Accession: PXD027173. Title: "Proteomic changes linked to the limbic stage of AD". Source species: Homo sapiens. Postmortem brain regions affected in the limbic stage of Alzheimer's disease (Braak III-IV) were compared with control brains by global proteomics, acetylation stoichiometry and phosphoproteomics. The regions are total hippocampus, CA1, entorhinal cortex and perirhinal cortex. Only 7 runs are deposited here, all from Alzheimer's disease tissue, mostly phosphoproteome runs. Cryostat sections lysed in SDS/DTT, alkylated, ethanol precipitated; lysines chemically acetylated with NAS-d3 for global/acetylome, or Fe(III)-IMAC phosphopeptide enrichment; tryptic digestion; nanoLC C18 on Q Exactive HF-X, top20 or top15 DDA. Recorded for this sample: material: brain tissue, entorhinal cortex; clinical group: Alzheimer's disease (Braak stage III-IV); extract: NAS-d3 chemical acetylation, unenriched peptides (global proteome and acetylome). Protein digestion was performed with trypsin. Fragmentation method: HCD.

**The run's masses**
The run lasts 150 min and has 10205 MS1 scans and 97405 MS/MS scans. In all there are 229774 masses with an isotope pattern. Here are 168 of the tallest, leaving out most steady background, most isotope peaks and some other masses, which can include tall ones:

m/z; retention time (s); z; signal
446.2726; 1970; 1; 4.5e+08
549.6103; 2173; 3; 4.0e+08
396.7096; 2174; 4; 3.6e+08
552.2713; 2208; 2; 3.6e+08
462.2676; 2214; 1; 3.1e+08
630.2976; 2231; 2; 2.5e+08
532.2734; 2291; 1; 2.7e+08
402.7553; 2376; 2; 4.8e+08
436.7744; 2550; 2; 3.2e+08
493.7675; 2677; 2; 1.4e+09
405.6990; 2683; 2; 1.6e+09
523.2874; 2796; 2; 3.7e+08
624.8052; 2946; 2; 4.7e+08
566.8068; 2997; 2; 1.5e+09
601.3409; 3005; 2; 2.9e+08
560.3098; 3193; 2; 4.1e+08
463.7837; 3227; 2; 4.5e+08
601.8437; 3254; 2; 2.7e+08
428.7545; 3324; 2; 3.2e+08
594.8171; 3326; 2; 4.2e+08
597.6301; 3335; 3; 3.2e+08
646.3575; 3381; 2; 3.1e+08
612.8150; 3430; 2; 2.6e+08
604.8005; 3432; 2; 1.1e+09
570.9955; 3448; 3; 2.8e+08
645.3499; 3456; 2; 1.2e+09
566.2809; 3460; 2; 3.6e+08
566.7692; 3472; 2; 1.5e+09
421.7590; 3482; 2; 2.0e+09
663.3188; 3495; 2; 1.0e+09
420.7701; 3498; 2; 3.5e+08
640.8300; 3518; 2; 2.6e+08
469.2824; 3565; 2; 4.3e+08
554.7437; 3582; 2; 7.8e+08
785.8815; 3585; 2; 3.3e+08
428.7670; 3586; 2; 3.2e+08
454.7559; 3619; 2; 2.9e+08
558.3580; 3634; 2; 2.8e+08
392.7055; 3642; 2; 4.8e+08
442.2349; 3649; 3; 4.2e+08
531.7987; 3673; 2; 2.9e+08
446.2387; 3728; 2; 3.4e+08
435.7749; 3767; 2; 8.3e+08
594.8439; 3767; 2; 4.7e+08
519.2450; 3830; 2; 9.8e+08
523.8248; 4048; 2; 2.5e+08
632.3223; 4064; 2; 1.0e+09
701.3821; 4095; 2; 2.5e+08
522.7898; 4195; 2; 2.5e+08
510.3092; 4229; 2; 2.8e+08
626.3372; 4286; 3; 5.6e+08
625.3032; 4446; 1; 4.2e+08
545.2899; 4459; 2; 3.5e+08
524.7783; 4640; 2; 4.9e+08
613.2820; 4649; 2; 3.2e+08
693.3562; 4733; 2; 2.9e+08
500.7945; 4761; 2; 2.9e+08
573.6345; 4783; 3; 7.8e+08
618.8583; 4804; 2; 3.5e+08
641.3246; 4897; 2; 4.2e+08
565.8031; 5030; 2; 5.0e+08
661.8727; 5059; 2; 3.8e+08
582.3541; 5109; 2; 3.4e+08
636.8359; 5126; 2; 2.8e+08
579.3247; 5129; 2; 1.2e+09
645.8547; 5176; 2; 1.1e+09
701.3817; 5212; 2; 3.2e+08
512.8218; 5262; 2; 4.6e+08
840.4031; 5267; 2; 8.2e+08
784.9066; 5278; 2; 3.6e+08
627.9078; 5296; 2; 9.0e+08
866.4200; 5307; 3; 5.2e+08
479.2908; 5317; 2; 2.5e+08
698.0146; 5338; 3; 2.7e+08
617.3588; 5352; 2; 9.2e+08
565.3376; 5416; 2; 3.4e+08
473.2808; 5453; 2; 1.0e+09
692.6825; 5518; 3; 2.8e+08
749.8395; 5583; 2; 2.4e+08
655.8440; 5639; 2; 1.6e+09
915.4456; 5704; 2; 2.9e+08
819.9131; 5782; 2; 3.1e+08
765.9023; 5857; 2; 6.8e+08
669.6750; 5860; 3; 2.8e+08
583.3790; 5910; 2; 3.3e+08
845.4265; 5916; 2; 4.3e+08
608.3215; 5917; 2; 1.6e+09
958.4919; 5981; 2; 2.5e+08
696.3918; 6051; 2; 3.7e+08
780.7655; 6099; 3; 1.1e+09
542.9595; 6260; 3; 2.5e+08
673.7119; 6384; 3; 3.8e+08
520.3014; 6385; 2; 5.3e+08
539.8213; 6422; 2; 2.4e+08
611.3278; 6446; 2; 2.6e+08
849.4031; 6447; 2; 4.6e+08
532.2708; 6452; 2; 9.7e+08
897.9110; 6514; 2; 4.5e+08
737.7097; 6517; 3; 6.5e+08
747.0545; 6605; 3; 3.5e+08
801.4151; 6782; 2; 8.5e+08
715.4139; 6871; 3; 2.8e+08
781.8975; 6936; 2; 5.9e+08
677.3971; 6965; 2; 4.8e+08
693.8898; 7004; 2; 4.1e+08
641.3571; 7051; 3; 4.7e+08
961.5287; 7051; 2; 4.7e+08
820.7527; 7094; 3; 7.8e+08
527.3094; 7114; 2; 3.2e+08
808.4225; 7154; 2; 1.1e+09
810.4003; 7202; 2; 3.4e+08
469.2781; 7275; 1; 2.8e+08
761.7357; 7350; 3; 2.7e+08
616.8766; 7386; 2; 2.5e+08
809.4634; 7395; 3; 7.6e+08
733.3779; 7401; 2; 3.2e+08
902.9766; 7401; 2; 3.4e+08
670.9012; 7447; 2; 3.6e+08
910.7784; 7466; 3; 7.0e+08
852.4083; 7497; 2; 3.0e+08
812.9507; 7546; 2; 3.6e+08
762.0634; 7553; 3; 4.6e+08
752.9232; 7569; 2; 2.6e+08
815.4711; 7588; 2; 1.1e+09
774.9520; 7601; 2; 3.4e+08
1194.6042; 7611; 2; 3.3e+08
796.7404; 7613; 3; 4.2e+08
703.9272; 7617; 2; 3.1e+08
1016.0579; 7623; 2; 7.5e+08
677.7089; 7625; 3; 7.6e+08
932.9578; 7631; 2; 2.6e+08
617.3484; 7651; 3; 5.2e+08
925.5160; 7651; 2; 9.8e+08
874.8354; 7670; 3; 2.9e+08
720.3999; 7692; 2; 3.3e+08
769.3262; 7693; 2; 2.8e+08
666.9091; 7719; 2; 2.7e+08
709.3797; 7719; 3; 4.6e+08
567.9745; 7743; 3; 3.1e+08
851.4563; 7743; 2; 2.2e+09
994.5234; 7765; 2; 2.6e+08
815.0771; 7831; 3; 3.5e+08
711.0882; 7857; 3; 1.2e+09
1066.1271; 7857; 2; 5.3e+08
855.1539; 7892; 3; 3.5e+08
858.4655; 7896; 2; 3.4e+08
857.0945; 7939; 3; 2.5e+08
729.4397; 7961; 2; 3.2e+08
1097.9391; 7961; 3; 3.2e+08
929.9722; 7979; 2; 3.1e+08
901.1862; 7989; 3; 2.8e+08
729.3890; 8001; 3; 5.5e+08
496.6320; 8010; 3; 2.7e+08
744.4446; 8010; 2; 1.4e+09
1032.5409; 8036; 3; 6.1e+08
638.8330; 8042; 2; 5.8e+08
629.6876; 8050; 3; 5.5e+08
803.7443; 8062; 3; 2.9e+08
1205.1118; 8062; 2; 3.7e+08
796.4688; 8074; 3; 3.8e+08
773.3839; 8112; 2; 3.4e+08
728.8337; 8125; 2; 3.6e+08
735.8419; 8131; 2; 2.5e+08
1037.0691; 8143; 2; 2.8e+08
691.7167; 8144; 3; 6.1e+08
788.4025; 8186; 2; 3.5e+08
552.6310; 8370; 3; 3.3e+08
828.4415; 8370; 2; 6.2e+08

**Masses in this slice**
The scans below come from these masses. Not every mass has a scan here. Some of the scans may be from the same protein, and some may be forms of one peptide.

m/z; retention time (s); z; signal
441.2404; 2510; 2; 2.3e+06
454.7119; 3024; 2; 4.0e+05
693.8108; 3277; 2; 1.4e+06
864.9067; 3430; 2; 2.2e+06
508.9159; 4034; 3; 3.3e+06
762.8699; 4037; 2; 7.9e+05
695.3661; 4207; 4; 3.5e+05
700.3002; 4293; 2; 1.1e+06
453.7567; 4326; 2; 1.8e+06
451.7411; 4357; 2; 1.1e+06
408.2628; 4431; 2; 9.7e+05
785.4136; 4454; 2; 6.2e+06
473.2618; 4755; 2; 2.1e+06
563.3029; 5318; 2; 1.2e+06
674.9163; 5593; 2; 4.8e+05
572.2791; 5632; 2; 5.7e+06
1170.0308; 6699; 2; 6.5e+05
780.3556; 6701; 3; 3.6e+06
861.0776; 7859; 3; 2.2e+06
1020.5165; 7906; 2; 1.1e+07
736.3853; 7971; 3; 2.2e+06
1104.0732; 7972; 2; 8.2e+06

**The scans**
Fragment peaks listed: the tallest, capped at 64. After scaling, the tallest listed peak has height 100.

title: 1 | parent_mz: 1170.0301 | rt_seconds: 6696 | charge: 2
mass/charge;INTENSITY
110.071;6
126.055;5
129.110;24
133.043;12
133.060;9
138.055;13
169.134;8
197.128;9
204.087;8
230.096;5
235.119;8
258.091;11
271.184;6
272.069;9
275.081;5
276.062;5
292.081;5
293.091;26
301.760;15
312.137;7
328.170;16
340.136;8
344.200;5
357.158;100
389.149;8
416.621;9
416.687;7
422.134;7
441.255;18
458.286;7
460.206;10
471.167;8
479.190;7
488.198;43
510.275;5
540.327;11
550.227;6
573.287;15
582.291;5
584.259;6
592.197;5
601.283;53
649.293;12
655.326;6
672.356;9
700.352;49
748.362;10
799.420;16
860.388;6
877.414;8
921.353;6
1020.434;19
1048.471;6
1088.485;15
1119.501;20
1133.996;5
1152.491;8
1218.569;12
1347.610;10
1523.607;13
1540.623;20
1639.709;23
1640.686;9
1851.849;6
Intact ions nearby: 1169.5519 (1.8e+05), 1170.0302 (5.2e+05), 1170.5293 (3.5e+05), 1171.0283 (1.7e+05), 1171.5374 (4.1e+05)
Peak annotations:
m/z 133.060: y_1 +N
m/z 293.091: y_2 +C[Carbamidomethyl]
m/z 422.134: y_3 +E
m/z 1540.623: y_14
m/z 1639.709: y_15 +V
m/z 1851.849: y_17 +LV
m/z 258.091: b_2 +C[Carbamidomethyl]P
m/z 357.158: b_3 +V
m/z 488.198: b_4 +M
m/z 601.283: b_5 +L
m/z 700.352: b_6 +V
m/z 799.420: b_7 +V
m/z 860.388: b_16^2+
m/z 275.081: y_2-H2O
m/z 276.062: y_2-NH3
m/z 1523.607: y_14-NH3
m/z 133.043: a_1
m/z 230.096: a_2
m/z 460.206: a_4
m/z 573.287: a_5
m/z 672.356: a_6
m/z 169.134: internal PV-CO
m/z 197.128: internal PV
m/z 235.119: internal PH
m/z 328.170: internal PVM
m/z 344.200: internal VML
m/z 389.149: internal VEC[Carbamidomethyl]
m/z 441.255: internal PVML
m/z 479.190: internal PHED
m/z 550.227: internal PHEDA
m/z 649.293: internal PHEDAV
m/z 110.071: imm. H
Rank 1: C[Carbamidomethyl]PVMLVVGDQAPHEDAVVEC[Carbamidomethyl]N, 99%
From: Protein NDRG2 (NDRG2, Q9UN36)

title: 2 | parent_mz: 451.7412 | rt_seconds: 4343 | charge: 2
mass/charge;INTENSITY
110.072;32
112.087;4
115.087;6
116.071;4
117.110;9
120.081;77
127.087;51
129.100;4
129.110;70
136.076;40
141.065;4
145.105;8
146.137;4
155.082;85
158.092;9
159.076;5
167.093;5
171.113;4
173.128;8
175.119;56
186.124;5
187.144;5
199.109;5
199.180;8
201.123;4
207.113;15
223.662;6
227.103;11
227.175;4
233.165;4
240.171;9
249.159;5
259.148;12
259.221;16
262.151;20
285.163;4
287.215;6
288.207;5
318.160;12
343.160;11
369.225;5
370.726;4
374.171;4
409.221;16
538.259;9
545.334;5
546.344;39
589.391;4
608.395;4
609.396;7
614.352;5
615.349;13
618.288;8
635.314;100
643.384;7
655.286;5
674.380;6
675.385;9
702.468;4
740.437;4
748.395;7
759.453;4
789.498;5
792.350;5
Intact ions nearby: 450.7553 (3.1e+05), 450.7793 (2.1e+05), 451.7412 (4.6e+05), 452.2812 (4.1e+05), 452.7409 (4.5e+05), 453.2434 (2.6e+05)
Peak annotations:
m/z 175.119: y_1 +R
m/z 262.151: y_2 +S
m/z 409.221: y_3 +F
m/z 538.259: y_4 +E
m/z 635.314: y_5 +P
m/z 318.160: y_5^2+
m/z 748.395: y_6 +I
m/z 155.082: b_2 +GP
m/z 158.092: y_1-NH3
m/z 618.288: y_5-NH3
m/z 127.087: a_2
m/z 240.171: a_3
m/z 199.109: internal PE-CO
m/z 227.103: internal PE
m/z 374.171: internal PEF
m/z 112.087: imm. R-NH3
m/z 120.081: imm. F
Rank 1: GPIPEFSR, 99%
From: Lambda-crystallin homolog (CRYL1, Q9Y2S2)

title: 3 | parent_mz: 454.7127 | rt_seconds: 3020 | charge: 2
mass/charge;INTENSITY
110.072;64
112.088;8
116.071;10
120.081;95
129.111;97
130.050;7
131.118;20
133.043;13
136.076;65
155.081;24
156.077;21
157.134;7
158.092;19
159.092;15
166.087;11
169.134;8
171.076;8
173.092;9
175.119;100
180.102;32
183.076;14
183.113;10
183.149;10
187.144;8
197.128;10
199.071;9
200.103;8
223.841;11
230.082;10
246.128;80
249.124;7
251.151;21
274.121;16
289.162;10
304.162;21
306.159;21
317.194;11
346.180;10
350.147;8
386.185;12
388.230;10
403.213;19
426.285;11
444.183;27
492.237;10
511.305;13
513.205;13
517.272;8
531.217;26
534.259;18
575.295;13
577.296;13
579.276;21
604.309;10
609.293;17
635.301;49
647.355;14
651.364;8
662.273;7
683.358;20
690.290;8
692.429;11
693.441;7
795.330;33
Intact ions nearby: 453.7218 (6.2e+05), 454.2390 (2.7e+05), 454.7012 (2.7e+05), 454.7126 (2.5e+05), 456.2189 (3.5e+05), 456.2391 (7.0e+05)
Peak annotations:
m/z 175.119: y_1 +R
m/z 306.159: y_2 +M
m/z 403.213: y_3 +P
m/z 534.259: y_4 +M
m/z 635.301: y_5 +T
m/z 795.330: y_6 +C[Carbamidomethyl]
m/z 274.121: b_2 +IC[Carbamidomethyl]
m/z 158.092: y_1-NH3
m/z 386.185: y_3-NH3
m/z 246.128: a_2
m/z 112.088: imm. R-NH3
m/z 133.043: imm. C(cam)
Rank 1: IC[Carbamidomethyl]TMPMR, 99%
From: Cilia- and flagella-associated protein 20 (CFAP20, Q9Y6A4)

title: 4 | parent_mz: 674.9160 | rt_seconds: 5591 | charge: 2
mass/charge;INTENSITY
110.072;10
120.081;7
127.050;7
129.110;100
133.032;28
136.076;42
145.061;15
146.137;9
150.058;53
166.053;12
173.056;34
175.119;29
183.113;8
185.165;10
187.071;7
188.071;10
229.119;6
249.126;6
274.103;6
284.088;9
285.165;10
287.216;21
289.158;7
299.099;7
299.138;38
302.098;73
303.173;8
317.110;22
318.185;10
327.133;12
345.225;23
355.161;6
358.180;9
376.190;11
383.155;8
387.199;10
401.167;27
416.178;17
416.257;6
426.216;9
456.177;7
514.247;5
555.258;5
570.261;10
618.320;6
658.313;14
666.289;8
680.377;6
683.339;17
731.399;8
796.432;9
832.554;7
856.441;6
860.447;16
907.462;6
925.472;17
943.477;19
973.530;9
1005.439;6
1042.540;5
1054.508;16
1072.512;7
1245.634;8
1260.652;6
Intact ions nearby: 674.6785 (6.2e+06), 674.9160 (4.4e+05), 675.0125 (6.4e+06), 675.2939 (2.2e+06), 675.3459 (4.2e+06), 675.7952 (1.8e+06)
Peak annotations: nothing assigned
Rank 1: unidentified

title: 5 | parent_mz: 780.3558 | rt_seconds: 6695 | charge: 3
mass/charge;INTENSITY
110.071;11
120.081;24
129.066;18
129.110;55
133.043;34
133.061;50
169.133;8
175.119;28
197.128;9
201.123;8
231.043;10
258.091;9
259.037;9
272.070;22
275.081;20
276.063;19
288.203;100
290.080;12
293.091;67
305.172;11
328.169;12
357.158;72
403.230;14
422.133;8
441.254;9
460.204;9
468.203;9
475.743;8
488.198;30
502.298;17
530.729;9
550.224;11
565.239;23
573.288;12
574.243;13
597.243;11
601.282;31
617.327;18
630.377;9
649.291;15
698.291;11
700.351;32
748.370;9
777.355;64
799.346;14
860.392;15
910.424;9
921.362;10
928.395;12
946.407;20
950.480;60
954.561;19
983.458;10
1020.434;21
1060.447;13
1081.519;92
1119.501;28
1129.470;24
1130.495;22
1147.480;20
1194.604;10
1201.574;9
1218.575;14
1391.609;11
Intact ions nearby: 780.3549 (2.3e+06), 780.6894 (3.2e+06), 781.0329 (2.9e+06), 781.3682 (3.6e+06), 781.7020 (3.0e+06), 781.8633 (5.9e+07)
The same neutral mass as scan 1, at another charge and at about the same time. Shared peaks include scan 1's b_3, b_4, b_5, b_6, b_16^2+, y_1, y_2 and y_3.
Peak annotations:
m/z 133.061: y_1 +N
m/z 293.091: y_2 +C[Carbamidomethyl]
m/z 422.133: y_3 +E
m/z 258.091: b_2 +C[Carbamidomethyl]P
m/z 357.158: b_3 +V
m/z 488.198: b_4 +M
m/z 601.282: b_5 +L
m/z 700.351: b_6 +V
m/z 860.392: b_16^2+
m/z 275.081: y_2-H2O
m/z 276.063: y_2-NH3
m/z 1081.519: b_10-H2O
m/z 133.043: a_1
m/z 460.204: a_4
m/z 573.288: a_5
m/z 328.169: internal PVM
m/z 441.254: internal PVML
m/z 550.224: internal PHEDA
m/z 649.291: internal PHEDAV
m/z 110.071: imm. H
Rank 1: C[Carbamidomethyl]PVMLVVGDQAPHEDAVVEC[Carbamidomethyl]N, 90%
From: Protein NDRG2 (NDRG2, Q9UN36)

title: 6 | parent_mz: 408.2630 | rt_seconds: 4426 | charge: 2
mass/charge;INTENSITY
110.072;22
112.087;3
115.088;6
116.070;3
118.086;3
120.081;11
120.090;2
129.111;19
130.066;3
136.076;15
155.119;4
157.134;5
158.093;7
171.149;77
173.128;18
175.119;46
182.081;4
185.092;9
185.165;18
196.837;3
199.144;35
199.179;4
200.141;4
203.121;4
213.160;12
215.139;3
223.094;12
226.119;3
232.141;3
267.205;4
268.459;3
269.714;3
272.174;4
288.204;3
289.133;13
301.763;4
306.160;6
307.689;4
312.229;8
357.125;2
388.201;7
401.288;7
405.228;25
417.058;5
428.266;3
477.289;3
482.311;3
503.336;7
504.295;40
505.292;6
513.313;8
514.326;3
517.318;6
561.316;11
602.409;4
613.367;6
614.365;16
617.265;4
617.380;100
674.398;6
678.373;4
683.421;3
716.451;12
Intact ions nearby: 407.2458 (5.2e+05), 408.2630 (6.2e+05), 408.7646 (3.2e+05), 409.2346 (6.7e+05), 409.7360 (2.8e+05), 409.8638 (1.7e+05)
Peak annotations:
m/z 175.119: y_1 +R
m/z 306.160: y_2 +M
m/z 405.228: y_3 +V
m/z 504.295: y_4 +V
m/z 617.380: y_5 +I
m/z 716.451: y_6 +V
m/z 199.144: b_2 +VV
m/z 312.229: b_3 +I
m/z 158.093: y_1-NH3
m/z 289.133: y_2-NH3
m/z 388.201: y_3-NH3
m/z 171.149: a_2
m/z 185.165: internal VI-CO
m/z 213.160: internal VI
m/z 112.087: imm. R-NH3
Rank 1: VVIVVMR, 95%
From: SLIT-ROBO Rho GTPase-activating protein 3 (SRGAP3, O43295) (or a close relative)

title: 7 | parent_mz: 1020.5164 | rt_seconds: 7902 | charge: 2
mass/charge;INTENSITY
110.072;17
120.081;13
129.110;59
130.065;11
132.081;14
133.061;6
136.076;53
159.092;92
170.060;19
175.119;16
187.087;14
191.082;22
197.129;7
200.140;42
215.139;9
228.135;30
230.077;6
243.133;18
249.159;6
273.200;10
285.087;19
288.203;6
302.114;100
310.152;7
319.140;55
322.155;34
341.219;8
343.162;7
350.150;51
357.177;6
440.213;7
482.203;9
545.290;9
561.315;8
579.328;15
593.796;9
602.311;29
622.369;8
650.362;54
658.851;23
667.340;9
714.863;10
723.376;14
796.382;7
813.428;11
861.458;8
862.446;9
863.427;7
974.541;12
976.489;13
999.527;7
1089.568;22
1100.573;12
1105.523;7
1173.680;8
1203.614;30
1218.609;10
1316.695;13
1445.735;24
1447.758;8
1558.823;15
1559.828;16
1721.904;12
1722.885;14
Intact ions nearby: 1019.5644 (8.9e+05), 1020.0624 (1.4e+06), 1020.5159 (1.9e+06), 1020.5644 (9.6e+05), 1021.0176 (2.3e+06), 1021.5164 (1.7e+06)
Peak annotations:
m/z 133.061: y_1 +N
m/z 319.140: y_2 +W
m/z 482.203: y_3 +Y
m/z 228.135: b_2 +NI
m/z 341.219: b_3 +I
m/z 579.328: b_5 +TH
m/z 650.362: b_6 +A
m/z 861.458: b_8 +PN
m/z 974.541: b_9 +L
m/z 1089.568: b_10 +D
m/z 545.290: b_10^2+
m/z 1203.614: b_11 +N
m/z 602.311: b_11^2+
m/z 1316.695: b_12 +I
m/z 658.851: b_12^2+
m/z 1445.735: b_13 +E
m/z 723.376: b_13^2+
m/z 1558.823: b_14 +L
m/z 302.114: y_2-NH3
m/z 561.315: b_5-H2O
m/z 593.796: b_11-NH3^2+
m/z 714.863: b_13-NH3^2+
m/z 200.140: a_2
m/z 622.369: a_6
m/z 197.129: internal IT-H2O
m/z 215.139: internal IT
m/z 230.077: internal DN
m/z 243.133: internal IE
m/z 310.152: internal THA
m/z 322.155: internal YW-CO
m/z 343.162: internal NLD
m/z 350.150: internal YW
m/z 357.177: internal NIE
m/z 440.213: internal PNLD
m/z 667.340: internal PNLDNI
m/z 110.072: imm. H
m/z 136.076: imm. Y
m/z 159.092: imm. W
m/z 1559.828: b_14 M+1
Rank 1: NIITHAPNLDNIELYWN, 99%
From: Protein NDRG2 (NDRG2, Q9UN36)

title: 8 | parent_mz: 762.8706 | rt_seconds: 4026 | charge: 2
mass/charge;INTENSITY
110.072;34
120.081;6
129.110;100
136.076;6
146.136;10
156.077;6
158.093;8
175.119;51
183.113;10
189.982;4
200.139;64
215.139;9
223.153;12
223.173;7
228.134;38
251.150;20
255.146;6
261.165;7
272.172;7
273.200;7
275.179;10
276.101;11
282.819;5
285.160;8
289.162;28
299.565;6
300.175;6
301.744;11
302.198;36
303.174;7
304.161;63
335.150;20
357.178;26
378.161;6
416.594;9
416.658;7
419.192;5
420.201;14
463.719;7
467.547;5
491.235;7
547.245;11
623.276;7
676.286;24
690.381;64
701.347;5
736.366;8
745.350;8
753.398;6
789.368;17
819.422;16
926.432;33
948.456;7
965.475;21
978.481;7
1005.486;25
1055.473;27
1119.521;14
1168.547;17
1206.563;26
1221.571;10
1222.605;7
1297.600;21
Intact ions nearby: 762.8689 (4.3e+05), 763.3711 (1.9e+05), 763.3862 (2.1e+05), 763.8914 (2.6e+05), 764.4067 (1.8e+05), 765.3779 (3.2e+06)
Peak annotations:
m/z 175.119: y_1 +R
m/z 304.161: y_2 +E
m/z 419.192: y_3 +D
m/z 547.245: y_4 +Q
m/z 676.286: y_5 +E
m/z 789.368: y_6 +I
m/z 926.432: y_7 +H
m/z 463.719: y_7^2+
m/z 1055.473: y_8 +E
m/z 1168.547: y_9 +L
m/z 1297.600: y_10 +E
m/z 228.134: b_2 +NI
m/z 357.178: b_3 +E
m/z 736.366: b_6 +LEH
m/z 978.481: b_8 +IE
m/z 1221.571: b_10 +QD
m/z 158.093: y_1-NH3
m/z 200.139: a_2
m/z 223.153: internal HI-CO
m/z 251.150: internal HI
m/z 110.072: imm. H
Rank 1: NIELEHIEQDER, 99%
From: Neural cell adhesion molecule L1-like protein (CHL1, O00533)

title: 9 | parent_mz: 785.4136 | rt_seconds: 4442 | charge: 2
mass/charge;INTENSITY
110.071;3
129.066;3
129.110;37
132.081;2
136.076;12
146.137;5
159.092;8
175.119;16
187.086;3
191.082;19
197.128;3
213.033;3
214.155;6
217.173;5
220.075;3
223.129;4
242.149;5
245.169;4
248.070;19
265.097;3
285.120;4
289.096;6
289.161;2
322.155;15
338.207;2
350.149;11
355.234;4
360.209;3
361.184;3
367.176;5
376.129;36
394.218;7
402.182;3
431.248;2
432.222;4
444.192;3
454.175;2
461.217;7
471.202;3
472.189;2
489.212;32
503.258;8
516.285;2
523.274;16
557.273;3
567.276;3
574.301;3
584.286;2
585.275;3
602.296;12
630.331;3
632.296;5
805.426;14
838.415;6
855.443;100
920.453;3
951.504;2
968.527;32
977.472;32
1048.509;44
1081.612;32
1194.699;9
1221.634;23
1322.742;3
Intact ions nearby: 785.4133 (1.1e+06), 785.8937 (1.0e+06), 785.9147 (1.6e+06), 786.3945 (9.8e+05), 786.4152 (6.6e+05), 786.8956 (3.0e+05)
Peak annotations:
m/z 175.119: y_1 +R
m/z 289.161: y_2 +N
m/z 516.285: y_4 +QV
m/z 630.331: y_5 +N
m/z 855.443: y_7 +PQ
m/z 968.527: y_8 +I
m/z 1081.612: y_9 +I
m/z 1194.699: y_10 +I
m/z 1322.742: y_11 +Q
m/z 248.070: b_2 +SC[Carbamidomethyl]
m/z 376.129: b_3 +Q
m/z 489.212: b_4 +I
m/z 602.296: b_5 +I
m/z 838.415: y_7-NH3
m/z 951.504: y_8-NH3
m/z 471.202: b_4-H2O
m/z 472.189: b_4-NH3
m/z 584.286: b_5-H2O
m/z 585.275: b_5-NH3
m/z 220.075: a_2
m/z 461.217: a_4
m/z 574.301: a_5
m/z 214.155: internal QI-CO
m/z 242.149: internal QI
m/z 289.096: internal C[Carbamidomethyl]Q
m/z 355.234: internal QII
m/z 402.182: internal C[Carbamidomethyl]QI
Rank 1: SC[Carbamidomethyl]QIIIPQNQVNR, 99%
From: Rab GDP dissociation inhibitor alpha (GDI1, P31150) (or a close relative)

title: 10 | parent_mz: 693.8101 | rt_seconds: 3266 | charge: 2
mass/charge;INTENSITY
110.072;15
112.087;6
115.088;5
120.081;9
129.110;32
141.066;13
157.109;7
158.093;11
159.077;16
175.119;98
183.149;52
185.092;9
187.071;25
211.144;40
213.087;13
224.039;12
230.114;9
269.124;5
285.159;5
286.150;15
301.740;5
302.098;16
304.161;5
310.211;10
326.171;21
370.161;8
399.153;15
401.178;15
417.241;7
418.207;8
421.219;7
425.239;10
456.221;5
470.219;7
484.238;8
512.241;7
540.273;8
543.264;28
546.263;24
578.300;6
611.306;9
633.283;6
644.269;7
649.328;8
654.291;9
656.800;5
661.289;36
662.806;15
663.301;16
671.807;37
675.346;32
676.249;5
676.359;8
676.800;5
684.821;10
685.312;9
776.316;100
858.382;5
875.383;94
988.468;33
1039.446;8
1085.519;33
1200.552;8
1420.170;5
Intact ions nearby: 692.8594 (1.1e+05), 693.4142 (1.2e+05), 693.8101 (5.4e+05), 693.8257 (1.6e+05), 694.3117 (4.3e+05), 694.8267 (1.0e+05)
Peak annotations:
m/z 175.119: y_1 +R
m/z 304.161: y_2 +E
m/z 418.207: y_3 +N
m/z 546.263: y_4 +Q
m/z 661.289: y_5 +D
m/z 776.316: y_6 +D
m/z 875.383: y_7 +V
m/z 988.468: y_8 +L
m/z 1085.519: y_9 +P
m/z 543.264: y_9^2+
m/z 1200.552: y_10 +D
m/z 187.071: b_2 +GE
m/z 302.098: b_3 +D
m/z 399.153: b_4 +P
m/z 512.241: b_5 +L
m/z 611.306: b_6 +V
m/z 157.109: y_1-H2O
m/z 158.093: y_1-NH3
m/z 286.150: y_2-H2O
m/z 401.178: y_3-NH3
m/z 644.269: y_5-NH3
m/z 159.077: a_2
m/z 484.238: a_5
m/z 183.149: internal PL-CO
m/z 185.092: internal DP-CO
m/z 211.144: internal PL
m/z 213.087: internal DP
m/z 310.211: internal PLV
m/z 326.171: internal DPL
m/z 425.239: internal DPLV
m/z 112.087: imm. R-NH3
Rank 1: GEDPLVDDQNER, 99%
From: SLIT-ROBO Rho GTPase-activating protein 3 (SRGAP3, O43295)

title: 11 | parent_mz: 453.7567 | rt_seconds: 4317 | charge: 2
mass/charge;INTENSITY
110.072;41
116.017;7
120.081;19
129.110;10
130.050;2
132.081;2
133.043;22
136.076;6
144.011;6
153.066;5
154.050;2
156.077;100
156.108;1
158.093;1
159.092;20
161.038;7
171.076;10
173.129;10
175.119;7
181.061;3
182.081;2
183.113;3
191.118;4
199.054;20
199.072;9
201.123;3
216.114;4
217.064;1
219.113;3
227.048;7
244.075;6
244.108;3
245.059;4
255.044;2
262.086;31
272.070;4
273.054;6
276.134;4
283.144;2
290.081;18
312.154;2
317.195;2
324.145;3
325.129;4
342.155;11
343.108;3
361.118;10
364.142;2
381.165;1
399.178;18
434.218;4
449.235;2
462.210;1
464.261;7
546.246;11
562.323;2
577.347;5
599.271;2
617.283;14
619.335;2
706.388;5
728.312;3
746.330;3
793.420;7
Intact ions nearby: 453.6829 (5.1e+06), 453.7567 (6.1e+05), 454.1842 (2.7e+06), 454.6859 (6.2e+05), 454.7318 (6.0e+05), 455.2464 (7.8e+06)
Peak annotations:
m/z 175.119: y_1 +R
m/z 317.195: y_3 +AA
m/z 464.261: y_4 +F
m/z 577.347: y_5 +I
m/z 706.388: y_6 +E
m/z 793.420: y_7 +S
m/z 201.123: b_2 +LS
m/z 158.093: y_1-NH3
m/z 183.113: b_2-H2O
m/z 312.154: b_3-H2O
m/z 173.129: a_2
m/z 120.081: imm. F
Rank 1: LSEIFAAR, 90%
From: Protein tweety homolog 2 (TTYH2, Q9BSA4)

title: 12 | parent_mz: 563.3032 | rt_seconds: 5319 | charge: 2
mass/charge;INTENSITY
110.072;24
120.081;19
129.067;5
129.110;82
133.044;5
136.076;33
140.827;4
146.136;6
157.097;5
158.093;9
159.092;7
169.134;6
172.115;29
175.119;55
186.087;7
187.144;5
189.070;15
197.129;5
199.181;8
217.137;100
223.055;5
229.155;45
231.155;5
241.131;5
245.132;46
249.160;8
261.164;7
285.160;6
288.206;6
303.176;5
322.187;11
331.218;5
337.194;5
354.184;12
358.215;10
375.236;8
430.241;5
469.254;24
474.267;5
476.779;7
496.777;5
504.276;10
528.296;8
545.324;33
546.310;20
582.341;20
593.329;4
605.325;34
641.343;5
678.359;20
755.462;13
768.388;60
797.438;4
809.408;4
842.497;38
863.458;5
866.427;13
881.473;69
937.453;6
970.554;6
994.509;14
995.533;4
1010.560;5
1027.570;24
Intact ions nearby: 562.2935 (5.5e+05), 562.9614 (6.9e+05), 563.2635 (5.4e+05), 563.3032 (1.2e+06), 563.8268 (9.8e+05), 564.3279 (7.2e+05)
Peak annotations:
m/z 175.119: y_1 +R
m/z 375.236: y_3 +VT
m/z 504.276: y_4 +E
m/z 605.325: y_5 +T
m/z 768.388: y_6 +Y
m/z 881.473: y_7 +L
m/z 245.132: b_2 +ML
m/z 358.215: b_3 +L
m/z 158.093: y_1-NH3
m/z 863.458: y_7-H2O
m/z 217.137: a_2
m/z 136.076: imm. Y
Rank 1: MLLYTEVTR, 99%
From: Rab GDP dissociation inhibitor alpha (GDI1, P31150) (or a close relative)

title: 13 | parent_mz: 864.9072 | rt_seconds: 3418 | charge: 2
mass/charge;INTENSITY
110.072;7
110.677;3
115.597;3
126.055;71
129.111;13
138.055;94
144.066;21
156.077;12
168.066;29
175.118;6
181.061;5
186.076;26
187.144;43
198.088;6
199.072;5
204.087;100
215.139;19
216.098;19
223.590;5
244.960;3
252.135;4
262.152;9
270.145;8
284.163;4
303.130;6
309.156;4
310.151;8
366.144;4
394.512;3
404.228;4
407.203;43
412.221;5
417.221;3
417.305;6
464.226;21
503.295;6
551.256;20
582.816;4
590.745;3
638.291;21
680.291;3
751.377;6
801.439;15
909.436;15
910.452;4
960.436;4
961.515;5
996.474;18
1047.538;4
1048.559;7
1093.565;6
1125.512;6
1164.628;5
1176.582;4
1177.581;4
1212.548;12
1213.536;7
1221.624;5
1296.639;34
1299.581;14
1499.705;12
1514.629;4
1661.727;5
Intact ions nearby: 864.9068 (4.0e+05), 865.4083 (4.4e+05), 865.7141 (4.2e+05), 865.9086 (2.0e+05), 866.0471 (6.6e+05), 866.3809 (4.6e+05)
Peak annotations:
m/z 156.077: y_1 +H
m/z 310.151: y_3 +PG
m/z 407.203: y_4 +P
m/z 464.226: y_5 +G
m/z 551.256: y_6 +S
m/z 638.291: y_7 +S
m/z 751.377: y_8 +L
m/z 909.436: y_10 +GT
m/z 996.474: y_11 +S
m/z 1125.512: y_12 +E
m/z 1212.548: y_13 +S
m/z 1299.581: y_14 +S
m/z 215.139: b_2 +TL
m/z 284.163: b_3-H2O
m/z 412.221: b_4-H2O
m/z 960.436: b_10-H2O
m/z 1499.705: b_16-NH3
m/z 187.144: a_2
m/z 252.135: internal GPP
m/z 303.130: internal SQS
m/z 309.156: internal GPPG
m/z 110.072: imm. H
Rank 1: TLSQSSESGTLSSGPPGH, 99%
From: Protein NDRG2 (NDRG2, Q9UN36)

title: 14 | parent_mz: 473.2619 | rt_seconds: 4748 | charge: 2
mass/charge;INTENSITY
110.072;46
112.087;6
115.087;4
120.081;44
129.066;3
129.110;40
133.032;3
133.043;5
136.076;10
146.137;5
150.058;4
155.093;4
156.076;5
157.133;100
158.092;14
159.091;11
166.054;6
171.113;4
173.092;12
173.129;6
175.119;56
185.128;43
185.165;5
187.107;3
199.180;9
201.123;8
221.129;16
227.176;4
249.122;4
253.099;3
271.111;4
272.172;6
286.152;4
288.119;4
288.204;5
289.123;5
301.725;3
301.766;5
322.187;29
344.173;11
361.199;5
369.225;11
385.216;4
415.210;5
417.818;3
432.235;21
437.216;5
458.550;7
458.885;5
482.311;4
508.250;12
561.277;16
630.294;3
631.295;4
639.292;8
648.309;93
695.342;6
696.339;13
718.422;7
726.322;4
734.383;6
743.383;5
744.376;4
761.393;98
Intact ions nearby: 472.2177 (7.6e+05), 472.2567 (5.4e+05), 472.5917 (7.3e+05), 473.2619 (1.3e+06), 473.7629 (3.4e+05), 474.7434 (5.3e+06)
Peak annotations:
m/z 175.119: y_1 +R
m/z 361.199: y_2 +W
m/z 432.235: y_3 +A
m/z 561.277: y_4 +E
m/z 648.309: y_5 +S
m/z 761.393: y_6 +I
m/z 185.128: b_2 +AI
m/z 158.092: y_1-NH3
m/z 344.173: y_2-NH3
m/z 415.210: y_3-NH3
m/z 630.294: y_5-H2O
m/z 743.383: y_6-H2O
m/z 157.133: a_2
m/z 173.129: internal IS-CO
m/z 199.180: internal II-CO
m/z 201.123: internal IS
m/z 227.176: internal II
m/z 288.119: internal SEA
m/z 112.087: imm. R-NH3
m/z 159.091: imm. W
Rank 1: AIISEAWR, 99%
From: Lambda-crystallin homolog (CRYL1, Q9Y2S2)

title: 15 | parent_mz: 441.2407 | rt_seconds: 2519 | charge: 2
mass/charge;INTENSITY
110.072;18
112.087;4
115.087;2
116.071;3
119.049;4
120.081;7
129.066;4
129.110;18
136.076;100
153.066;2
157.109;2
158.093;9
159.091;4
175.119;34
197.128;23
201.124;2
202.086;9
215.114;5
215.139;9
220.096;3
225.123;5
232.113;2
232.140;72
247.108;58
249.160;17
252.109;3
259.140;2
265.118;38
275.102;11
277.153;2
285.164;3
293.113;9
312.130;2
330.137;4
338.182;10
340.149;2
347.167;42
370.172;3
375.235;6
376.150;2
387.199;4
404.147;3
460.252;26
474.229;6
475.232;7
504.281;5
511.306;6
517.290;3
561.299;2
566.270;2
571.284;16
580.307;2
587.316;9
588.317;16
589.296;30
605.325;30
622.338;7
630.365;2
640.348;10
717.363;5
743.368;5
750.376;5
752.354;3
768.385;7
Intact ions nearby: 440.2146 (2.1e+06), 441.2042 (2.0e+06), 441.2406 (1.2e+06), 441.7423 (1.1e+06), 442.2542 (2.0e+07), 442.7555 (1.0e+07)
Compared with scan 12, this peptide measures about 244.12 Da lighter. The peaks in common include scan 12's y_1, y_3, y_4, y_5 and y_6.
Peak annotations:
m/z 175.119: y_1 +R
m/z 375.235: y_3 +VT
m/z 504.281: y_4 +E
m/z 605.325: y_5 +T
m/z 768.385: y_6 +Y
m/z 277.153: b_2 +LY
m/z 157.109: y_1-H2O
m/z 158.093: y_1-NH3
m/z 587.316: y_5-H2O
m/z 750.376: y_6-H2O
m/z 259.140: b_2-H2O
m/z 249.160: a_2
m/z 112.087: imm. R-NH3
m/z 136.076: imm. Y
Rank 1: LYTEVTR, 98%
From: Rab GDP dissociation inhibitor alpha (GDI1, P31150) (or a close relative)

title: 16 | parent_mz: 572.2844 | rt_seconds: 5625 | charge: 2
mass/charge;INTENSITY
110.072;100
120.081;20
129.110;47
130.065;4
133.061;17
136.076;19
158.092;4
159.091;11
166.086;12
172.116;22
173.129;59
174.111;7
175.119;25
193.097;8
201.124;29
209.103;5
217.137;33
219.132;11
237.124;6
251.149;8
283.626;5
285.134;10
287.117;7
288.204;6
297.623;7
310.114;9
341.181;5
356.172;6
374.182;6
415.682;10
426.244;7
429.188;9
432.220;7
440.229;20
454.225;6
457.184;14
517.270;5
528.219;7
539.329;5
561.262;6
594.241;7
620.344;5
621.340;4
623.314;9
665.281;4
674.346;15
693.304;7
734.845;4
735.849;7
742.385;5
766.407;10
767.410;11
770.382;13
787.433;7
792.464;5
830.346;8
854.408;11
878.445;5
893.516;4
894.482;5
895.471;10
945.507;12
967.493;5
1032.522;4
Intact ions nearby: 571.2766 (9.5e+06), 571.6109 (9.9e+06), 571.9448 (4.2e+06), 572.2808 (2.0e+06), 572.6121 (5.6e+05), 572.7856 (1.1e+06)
Peak annotations:
m/z 166.086: y_1 +F
m/z 237.124: y_2 +A
m/z 374.182: y_3 +H
m/z 693.304: y_6 +GDF
m/z 415.682: y_7^2+ +H
m/z 201.124: b_2 +SL
m/z 623.314: b_6
m/z 770.382: b_7 +F
m/z 454.225: b_8^2+ +H
m/z 356.172: y_3-H2O
m/z 173.129: a_2
m/z 742.385: a_7
m/z 310.114: internal HGD
m/z 457.184: internal HGDF
m/z 110.072: imm. H
m/z 120.081: imm. F
Rank 1: SLLHGDFHAF, 99%
From: Amino acid transporter heavy chain SLC3A2 (SLC3A2, P08195)

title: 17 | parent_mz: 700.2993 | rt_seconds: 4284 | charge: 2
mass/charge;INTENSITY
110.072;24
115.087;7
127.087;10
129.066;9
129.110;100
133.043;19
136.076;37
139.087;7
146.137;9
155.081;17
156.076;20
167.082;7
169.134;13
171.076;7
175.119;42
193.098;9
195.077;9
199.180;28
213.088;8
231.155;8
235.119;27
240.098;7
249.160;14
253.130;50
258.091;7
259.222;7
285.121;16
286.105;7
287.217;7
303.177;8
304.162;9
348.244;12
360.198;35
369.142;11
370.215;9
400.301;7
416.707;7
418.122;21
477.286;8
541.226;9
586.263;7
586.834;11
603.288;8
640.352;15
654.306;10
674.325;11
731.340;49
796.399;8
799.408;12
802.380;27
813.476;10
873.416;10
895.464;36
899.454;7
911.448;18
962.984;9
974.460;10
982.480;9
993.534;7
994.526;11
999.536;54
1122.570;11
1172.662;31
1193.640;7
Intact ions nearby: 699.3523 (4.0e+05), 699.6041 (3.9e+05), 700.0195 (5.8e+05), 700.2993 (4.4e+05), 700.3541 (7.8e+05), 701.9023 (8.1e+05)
Peak annotations:
m/z 156.076: y_1 +H
m/z 253.130: y_2 +P
m/z 541.226: y_4 +C[Carbamidomethyl]Q
m/z 654.306: y_5 +L
m/z 911.448: y_8 +SGL
m/z 982.480: y_9 +A
m/z 258.091: b_2 +C[Carbamidomethyl]P
m/z 418.122: b_3 +C[Carbamidomethyl]
m/z 235.119: y_2-H2O
m/z 133.043: a_1
m/z 110.072: imm. H
Rank 1: C[Carbamidomethyl]PC[Carbamidomethyl]ASGLLC[Carbamidomethyl]QPH, 99%
From: Dickkopf-related protein 3 (DKK3, Q9UBP4)

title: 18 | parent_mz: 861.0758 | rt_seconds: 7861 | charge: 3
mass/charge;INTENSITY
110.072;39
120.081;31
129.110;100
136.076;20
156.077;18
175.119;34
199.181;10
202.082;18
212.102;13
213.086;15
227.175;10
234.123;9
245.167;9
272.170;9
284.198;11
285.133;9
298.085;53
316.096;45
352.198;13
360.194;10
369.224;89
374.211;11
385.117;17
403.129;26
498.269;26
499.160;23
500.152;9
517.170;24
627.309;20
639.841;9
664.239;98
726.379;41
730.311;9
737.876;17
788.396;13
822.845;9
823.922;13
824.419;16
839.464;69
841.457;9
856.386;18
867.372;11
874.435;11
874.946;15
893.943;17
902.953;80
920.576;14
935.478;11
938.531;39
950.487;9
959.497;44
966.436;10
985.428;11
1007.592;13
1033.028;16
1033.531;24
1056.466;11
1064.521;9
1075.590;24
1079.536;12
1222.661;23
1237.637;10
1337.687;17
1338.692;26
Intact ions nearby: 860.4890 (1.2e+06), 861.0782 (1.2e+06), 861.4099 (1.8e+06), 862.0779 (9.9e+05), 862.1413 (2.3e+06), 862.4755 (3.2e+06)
Peak annotations:
m/z 175.119: y_1 +R
m/z 272.170: y_2 +P
m/z 369.224: y_3 +P
m/z 498.269: y_4 +E
m/z 627.309: y_5 +E
m/z 726.379: y_6 +V
m/z 839.464: y_7 +I
m/z 938.531: y_8 +V
m/z 1075.590: y_9 +H
m/z 1222.661: y_10 +F
m/z 1337.687: y_11 +D
m/z 737.876: y_12^2+ +H
m/z 788.396: y_13^2+ +T
m/z 823.922: y_14^2+ +A
m/z 874.435: y_15^2+ +T
m/z 902.953: y_16^2+ +G
m/z 959.497: y_17^2+ +L
m/z 1033.028: y_18^2+ +F
m/z 316.096: b_3 +C[Pyro-carbamidomethyl]TA
m/z 403.129: b_4 +S
m/z 517.170: b_5 +N
m/z 664.239: b_6 +F
m/z 352.198: y_3-NH3
m/z 893.943: y_16-H2O^2+
m/z 950.487: y_17-H2O^2+
m/z 298.085: b_3-H2O
m/z 385.117: b_4-H2O
m/z 499.160: b_5-H2O
m/z 202.082: internal SN
m/z 285.133: internal FH
m/z 110.072: imm. H
m/z 120.081: imm. F
m/z 824.419: y_14^2+ M+1
m/z 1033.531: y_18^2+ M+1
m/z 1338.692: y_11 M+1
Rank 1: C[Pyro-carbamidomethyl]TASNFLGTATHDFHVIVEEPPR, 70% or another sequence or form, 30%
From: Neural cell adhesion molecule L1-like protein (CHL1, O00533), if the peptide is right

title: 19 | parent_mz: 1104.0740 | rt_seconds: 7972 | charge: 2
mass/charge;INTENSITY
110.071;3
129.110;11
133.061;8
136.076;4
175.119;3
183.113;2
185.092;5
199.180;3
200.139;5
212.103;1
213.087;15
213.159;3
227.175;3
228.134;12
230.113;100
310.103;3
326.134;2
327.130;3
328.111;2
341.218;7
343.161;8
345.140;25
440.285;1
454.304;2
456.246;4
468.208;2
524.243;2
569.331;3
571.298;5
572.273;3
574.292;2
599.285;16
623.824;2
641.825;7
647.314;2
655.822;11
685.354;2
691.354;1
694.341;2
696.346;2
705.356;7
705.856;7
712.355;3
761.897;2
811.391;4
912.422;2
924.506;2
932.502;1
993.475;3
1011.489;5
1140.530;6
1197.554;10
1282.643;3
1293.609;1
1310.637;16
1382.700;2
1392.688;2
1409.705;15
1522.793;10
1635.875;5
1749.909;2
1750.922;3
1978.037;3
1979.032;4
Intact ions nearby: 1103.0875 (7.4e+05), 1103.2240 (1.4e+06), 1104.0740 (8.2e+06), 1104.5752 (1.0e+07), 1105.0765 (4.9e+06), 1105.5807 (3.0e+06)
Peak annotations:
m/z 133.061: y_1 +N
m/z 230.113: y_2 +P
m/z 345.140: y_3 +D
m/z 685.354: y_6 +INI
m/z 696.346: b_6
m/z 912.422: b_8 +DT
m/z 1011.489: b_9 +V
m/z 1140.530: b_10 +E
m/z 1197.554: b_11 +G
m/z 1310.637: b_12 +L
m/z 655.822: b_12^2+
m/z 1409.705: b_13 +V
m/z 705.356: b_13^2+
m/z 1522.793: b_14 +L
m/z 761.897: b_14^2+
m/z 1635.875: b_15 +I
m/z 1749.909: b_16 +N
m/z 1978.037: b_18 +ID
m/z 212.103: y_2-H2O
m/z 213.087: y_2-NH3
m/z 327.130: y_3-H2O
m/z 328.111: y_3-NH3
m/z 993.475: b_9-H2O
m/z 1293.609: b_12-NH3
m/z 647.314: b_12-NH3^2+
m/z 1392.688: b_13-NH3
m/z 1282.643: a_12
m/z 199.180: internal LI-CO
m/z 200.139: internal LN-CO
m/z 213.159: internal LV
m/z 227.175: internal LI
m/z 228.134: internal LN
m/z 341.218: internal LIN
m/z 343.161: internal NID
m/z 440.285: internal VLIN
m/z 454.304: internal LINI
m/z 456.246: internal INID
m/z 110.071: imm. H
m/z 136.076: imm. Y
m/z 705.856: b_13^2+ M+1
m/z 1750.922: b_16 M+1
m/z 1979.032: b_18 M+1
Rank 1: YALNHPDTVEGLVLINIDPN, 99%
From: Protein NDRG2 (NDRG2, Q9UN36)

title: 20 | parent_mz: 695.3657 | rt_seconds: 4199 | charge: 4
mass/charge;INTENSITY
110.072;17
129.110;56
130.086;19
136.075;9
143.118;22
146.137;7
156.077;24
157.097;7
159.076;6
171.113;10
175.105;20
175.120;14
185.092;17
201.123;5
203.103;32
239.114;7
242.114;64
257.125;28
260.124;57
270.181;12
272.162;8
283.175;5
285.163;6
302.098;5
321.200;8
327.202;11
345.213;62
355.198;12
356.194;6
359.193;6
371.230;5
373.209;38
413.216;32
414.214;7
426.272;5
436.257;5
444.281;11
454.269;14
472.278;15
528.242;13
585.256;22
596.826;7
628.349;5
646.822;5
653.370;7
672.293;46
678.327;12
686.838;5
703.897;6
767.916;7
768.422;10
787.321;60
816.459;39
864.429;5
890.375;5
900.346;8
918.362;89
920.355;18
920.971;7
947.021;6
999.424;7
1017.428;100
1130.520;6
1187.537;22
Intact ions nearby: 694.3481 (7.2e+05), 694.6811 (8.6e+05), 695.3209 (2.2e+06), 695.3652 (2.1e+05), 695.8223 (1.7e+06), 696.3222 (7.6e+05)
Peak annotations: nothing assigned
Rank 1: unknown

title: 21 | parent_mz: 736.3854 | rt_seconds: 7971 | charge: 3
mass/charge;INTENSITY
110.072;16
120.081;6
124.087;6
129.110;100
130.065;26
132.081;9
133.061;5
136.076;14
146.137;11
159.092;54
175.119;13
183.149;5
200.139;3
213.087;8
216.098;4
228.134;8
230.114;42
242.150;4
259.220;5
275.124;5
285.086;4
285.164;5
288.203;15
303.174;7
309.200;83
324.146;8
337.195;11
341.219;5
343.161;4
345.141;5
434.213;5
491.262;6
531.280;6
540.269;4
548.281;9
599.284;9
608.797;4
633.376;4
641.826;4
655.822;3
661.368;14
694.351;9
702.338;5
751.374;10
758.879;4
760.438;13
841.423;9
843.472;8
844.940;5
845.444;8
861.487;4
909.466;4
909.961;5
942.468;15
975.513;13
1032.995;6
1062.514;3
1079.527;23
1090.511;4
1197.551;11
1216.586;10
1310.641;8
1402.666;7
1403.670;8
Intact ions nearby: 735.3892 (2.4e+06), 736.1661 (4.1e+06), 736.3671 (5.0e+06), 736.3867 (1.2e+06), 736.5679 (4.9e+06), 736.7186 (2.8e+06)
The same neutral mass as scan 19, in a different charge state and at about the same time. The peaks in common include scan 19's b_11, b_12, b_12^2+, y_1, y_2 and y_3.
Peak annotations:
m/z 133.061: y_1 +N
m/z 230.114: y_2 +P
m/z 345.141: y_3 +D
m/z 1197.551: b_11
m/z 1310.641: b_12 +L
m/z 655.822: b_12^2+
m/z 213.087: y_2-NH3
m/z 110.072: imm. H
m/z 136.076: imm. Y
Rank 1: YALNHPDTVEGLVLINIDPN, 80% or another sequence or form, 20%
From: Protein NDRG2 (NDRG2, Q9UN36), if the peptide is right

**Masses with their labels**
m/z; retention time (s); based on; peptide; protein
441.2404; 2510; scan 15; LYTEVTR; GDI1 (or a close relative)
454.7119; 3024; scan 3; IC[Carbamidomethyl]TMPMR; CFAP20
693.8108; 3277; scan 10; GEDPLVDDQNER; SRGAP3
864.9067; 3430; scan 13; TLSQSSESGTLSSGPPGH; NDRG2
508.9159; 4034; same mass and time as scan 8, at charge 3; NIELEHIEQDER; CHL1
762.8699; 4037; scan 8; NIELEHIEQDER; CHL1
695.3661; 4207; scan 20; unlabelled; -
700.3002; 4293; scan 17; C[Carbamidomethyl]PC[Carbamidomethyl]ASGLLC[Carbamidomethyl]QPH; DKK3
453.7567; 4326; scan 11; LSEIFAAR; TTYH2
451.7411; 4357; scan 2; GPIPEFSR; CRYL1
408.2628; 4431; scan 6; VVIVVMR; SRGAP3 (or a close relative)
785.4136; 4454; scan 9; SC[Carbamidomethyl]QIIIPQNQVNR; GDI1 (or a close relative)
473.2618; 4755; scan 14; AIISEAWR; CRYL1
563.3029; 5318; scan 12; MLLYTEVTR; GDI1 (or a close relative)
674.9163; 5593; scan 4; unlabelled; -
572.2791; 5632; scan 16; SLLHGDFHAF; SLC3A2
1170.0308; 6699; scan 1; C[Carbamidomethyl]PVMLVVGDQAPHEDAVVEC[Carbamidomethyl]N; NDRG2
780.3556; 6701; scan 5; C[Carbamidomethyl]PVMLVVGDQAPHEDAVVEC[Carbamidomethyl]N; NDRG2
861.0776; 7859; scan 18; C[Pyro-carbamidomethyl]TASNFLGTATHDFHVIVEEPPR (uncertain); CHL1, if the peptide is right
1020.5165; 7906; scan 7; NIITHAPNLDNIELYWN; NDRG2
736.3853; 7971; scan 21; YALNHPDTVEGLVLINIDPN (uncertain); NDRG2, if the peptide is right
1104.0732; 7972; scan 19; YALNHPDTVEGLVLINIDPN; NDRG2

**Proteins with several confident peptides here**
- Scans 1, 5, 7, 13 and 19: 4 peptides of Protein NDRG2 (NDRG2, Q9UN36). These scans cover residues 155-174, 219-235, 255-275 and 348-365 of its 371 residues. Scan 21 may belong here too.
- Scans 2 and 14: 2 peptides of Lambda-crystallin homolog (CRYL1, Q9Y2S2). These scans cover residues 201-208 and 267-274 of its 319 residues.
- Scans 6 and 10: 2 peptides of SLIT-ROBO Rho GTPase-activating protein 3 (SRGAP3, O43295). These scans cover residues 560-571 and 626-632 of its 1099 residues. 1 of the peptides could also come from a close relative.
- Scans 9, 12 and 15: 3 peptides of Rab GDP dissociation inhibitor alpha (GDI1, P31150). These scans cover residues 90-98 and 316-328 of its 447 residues. Each could also come from a close relative.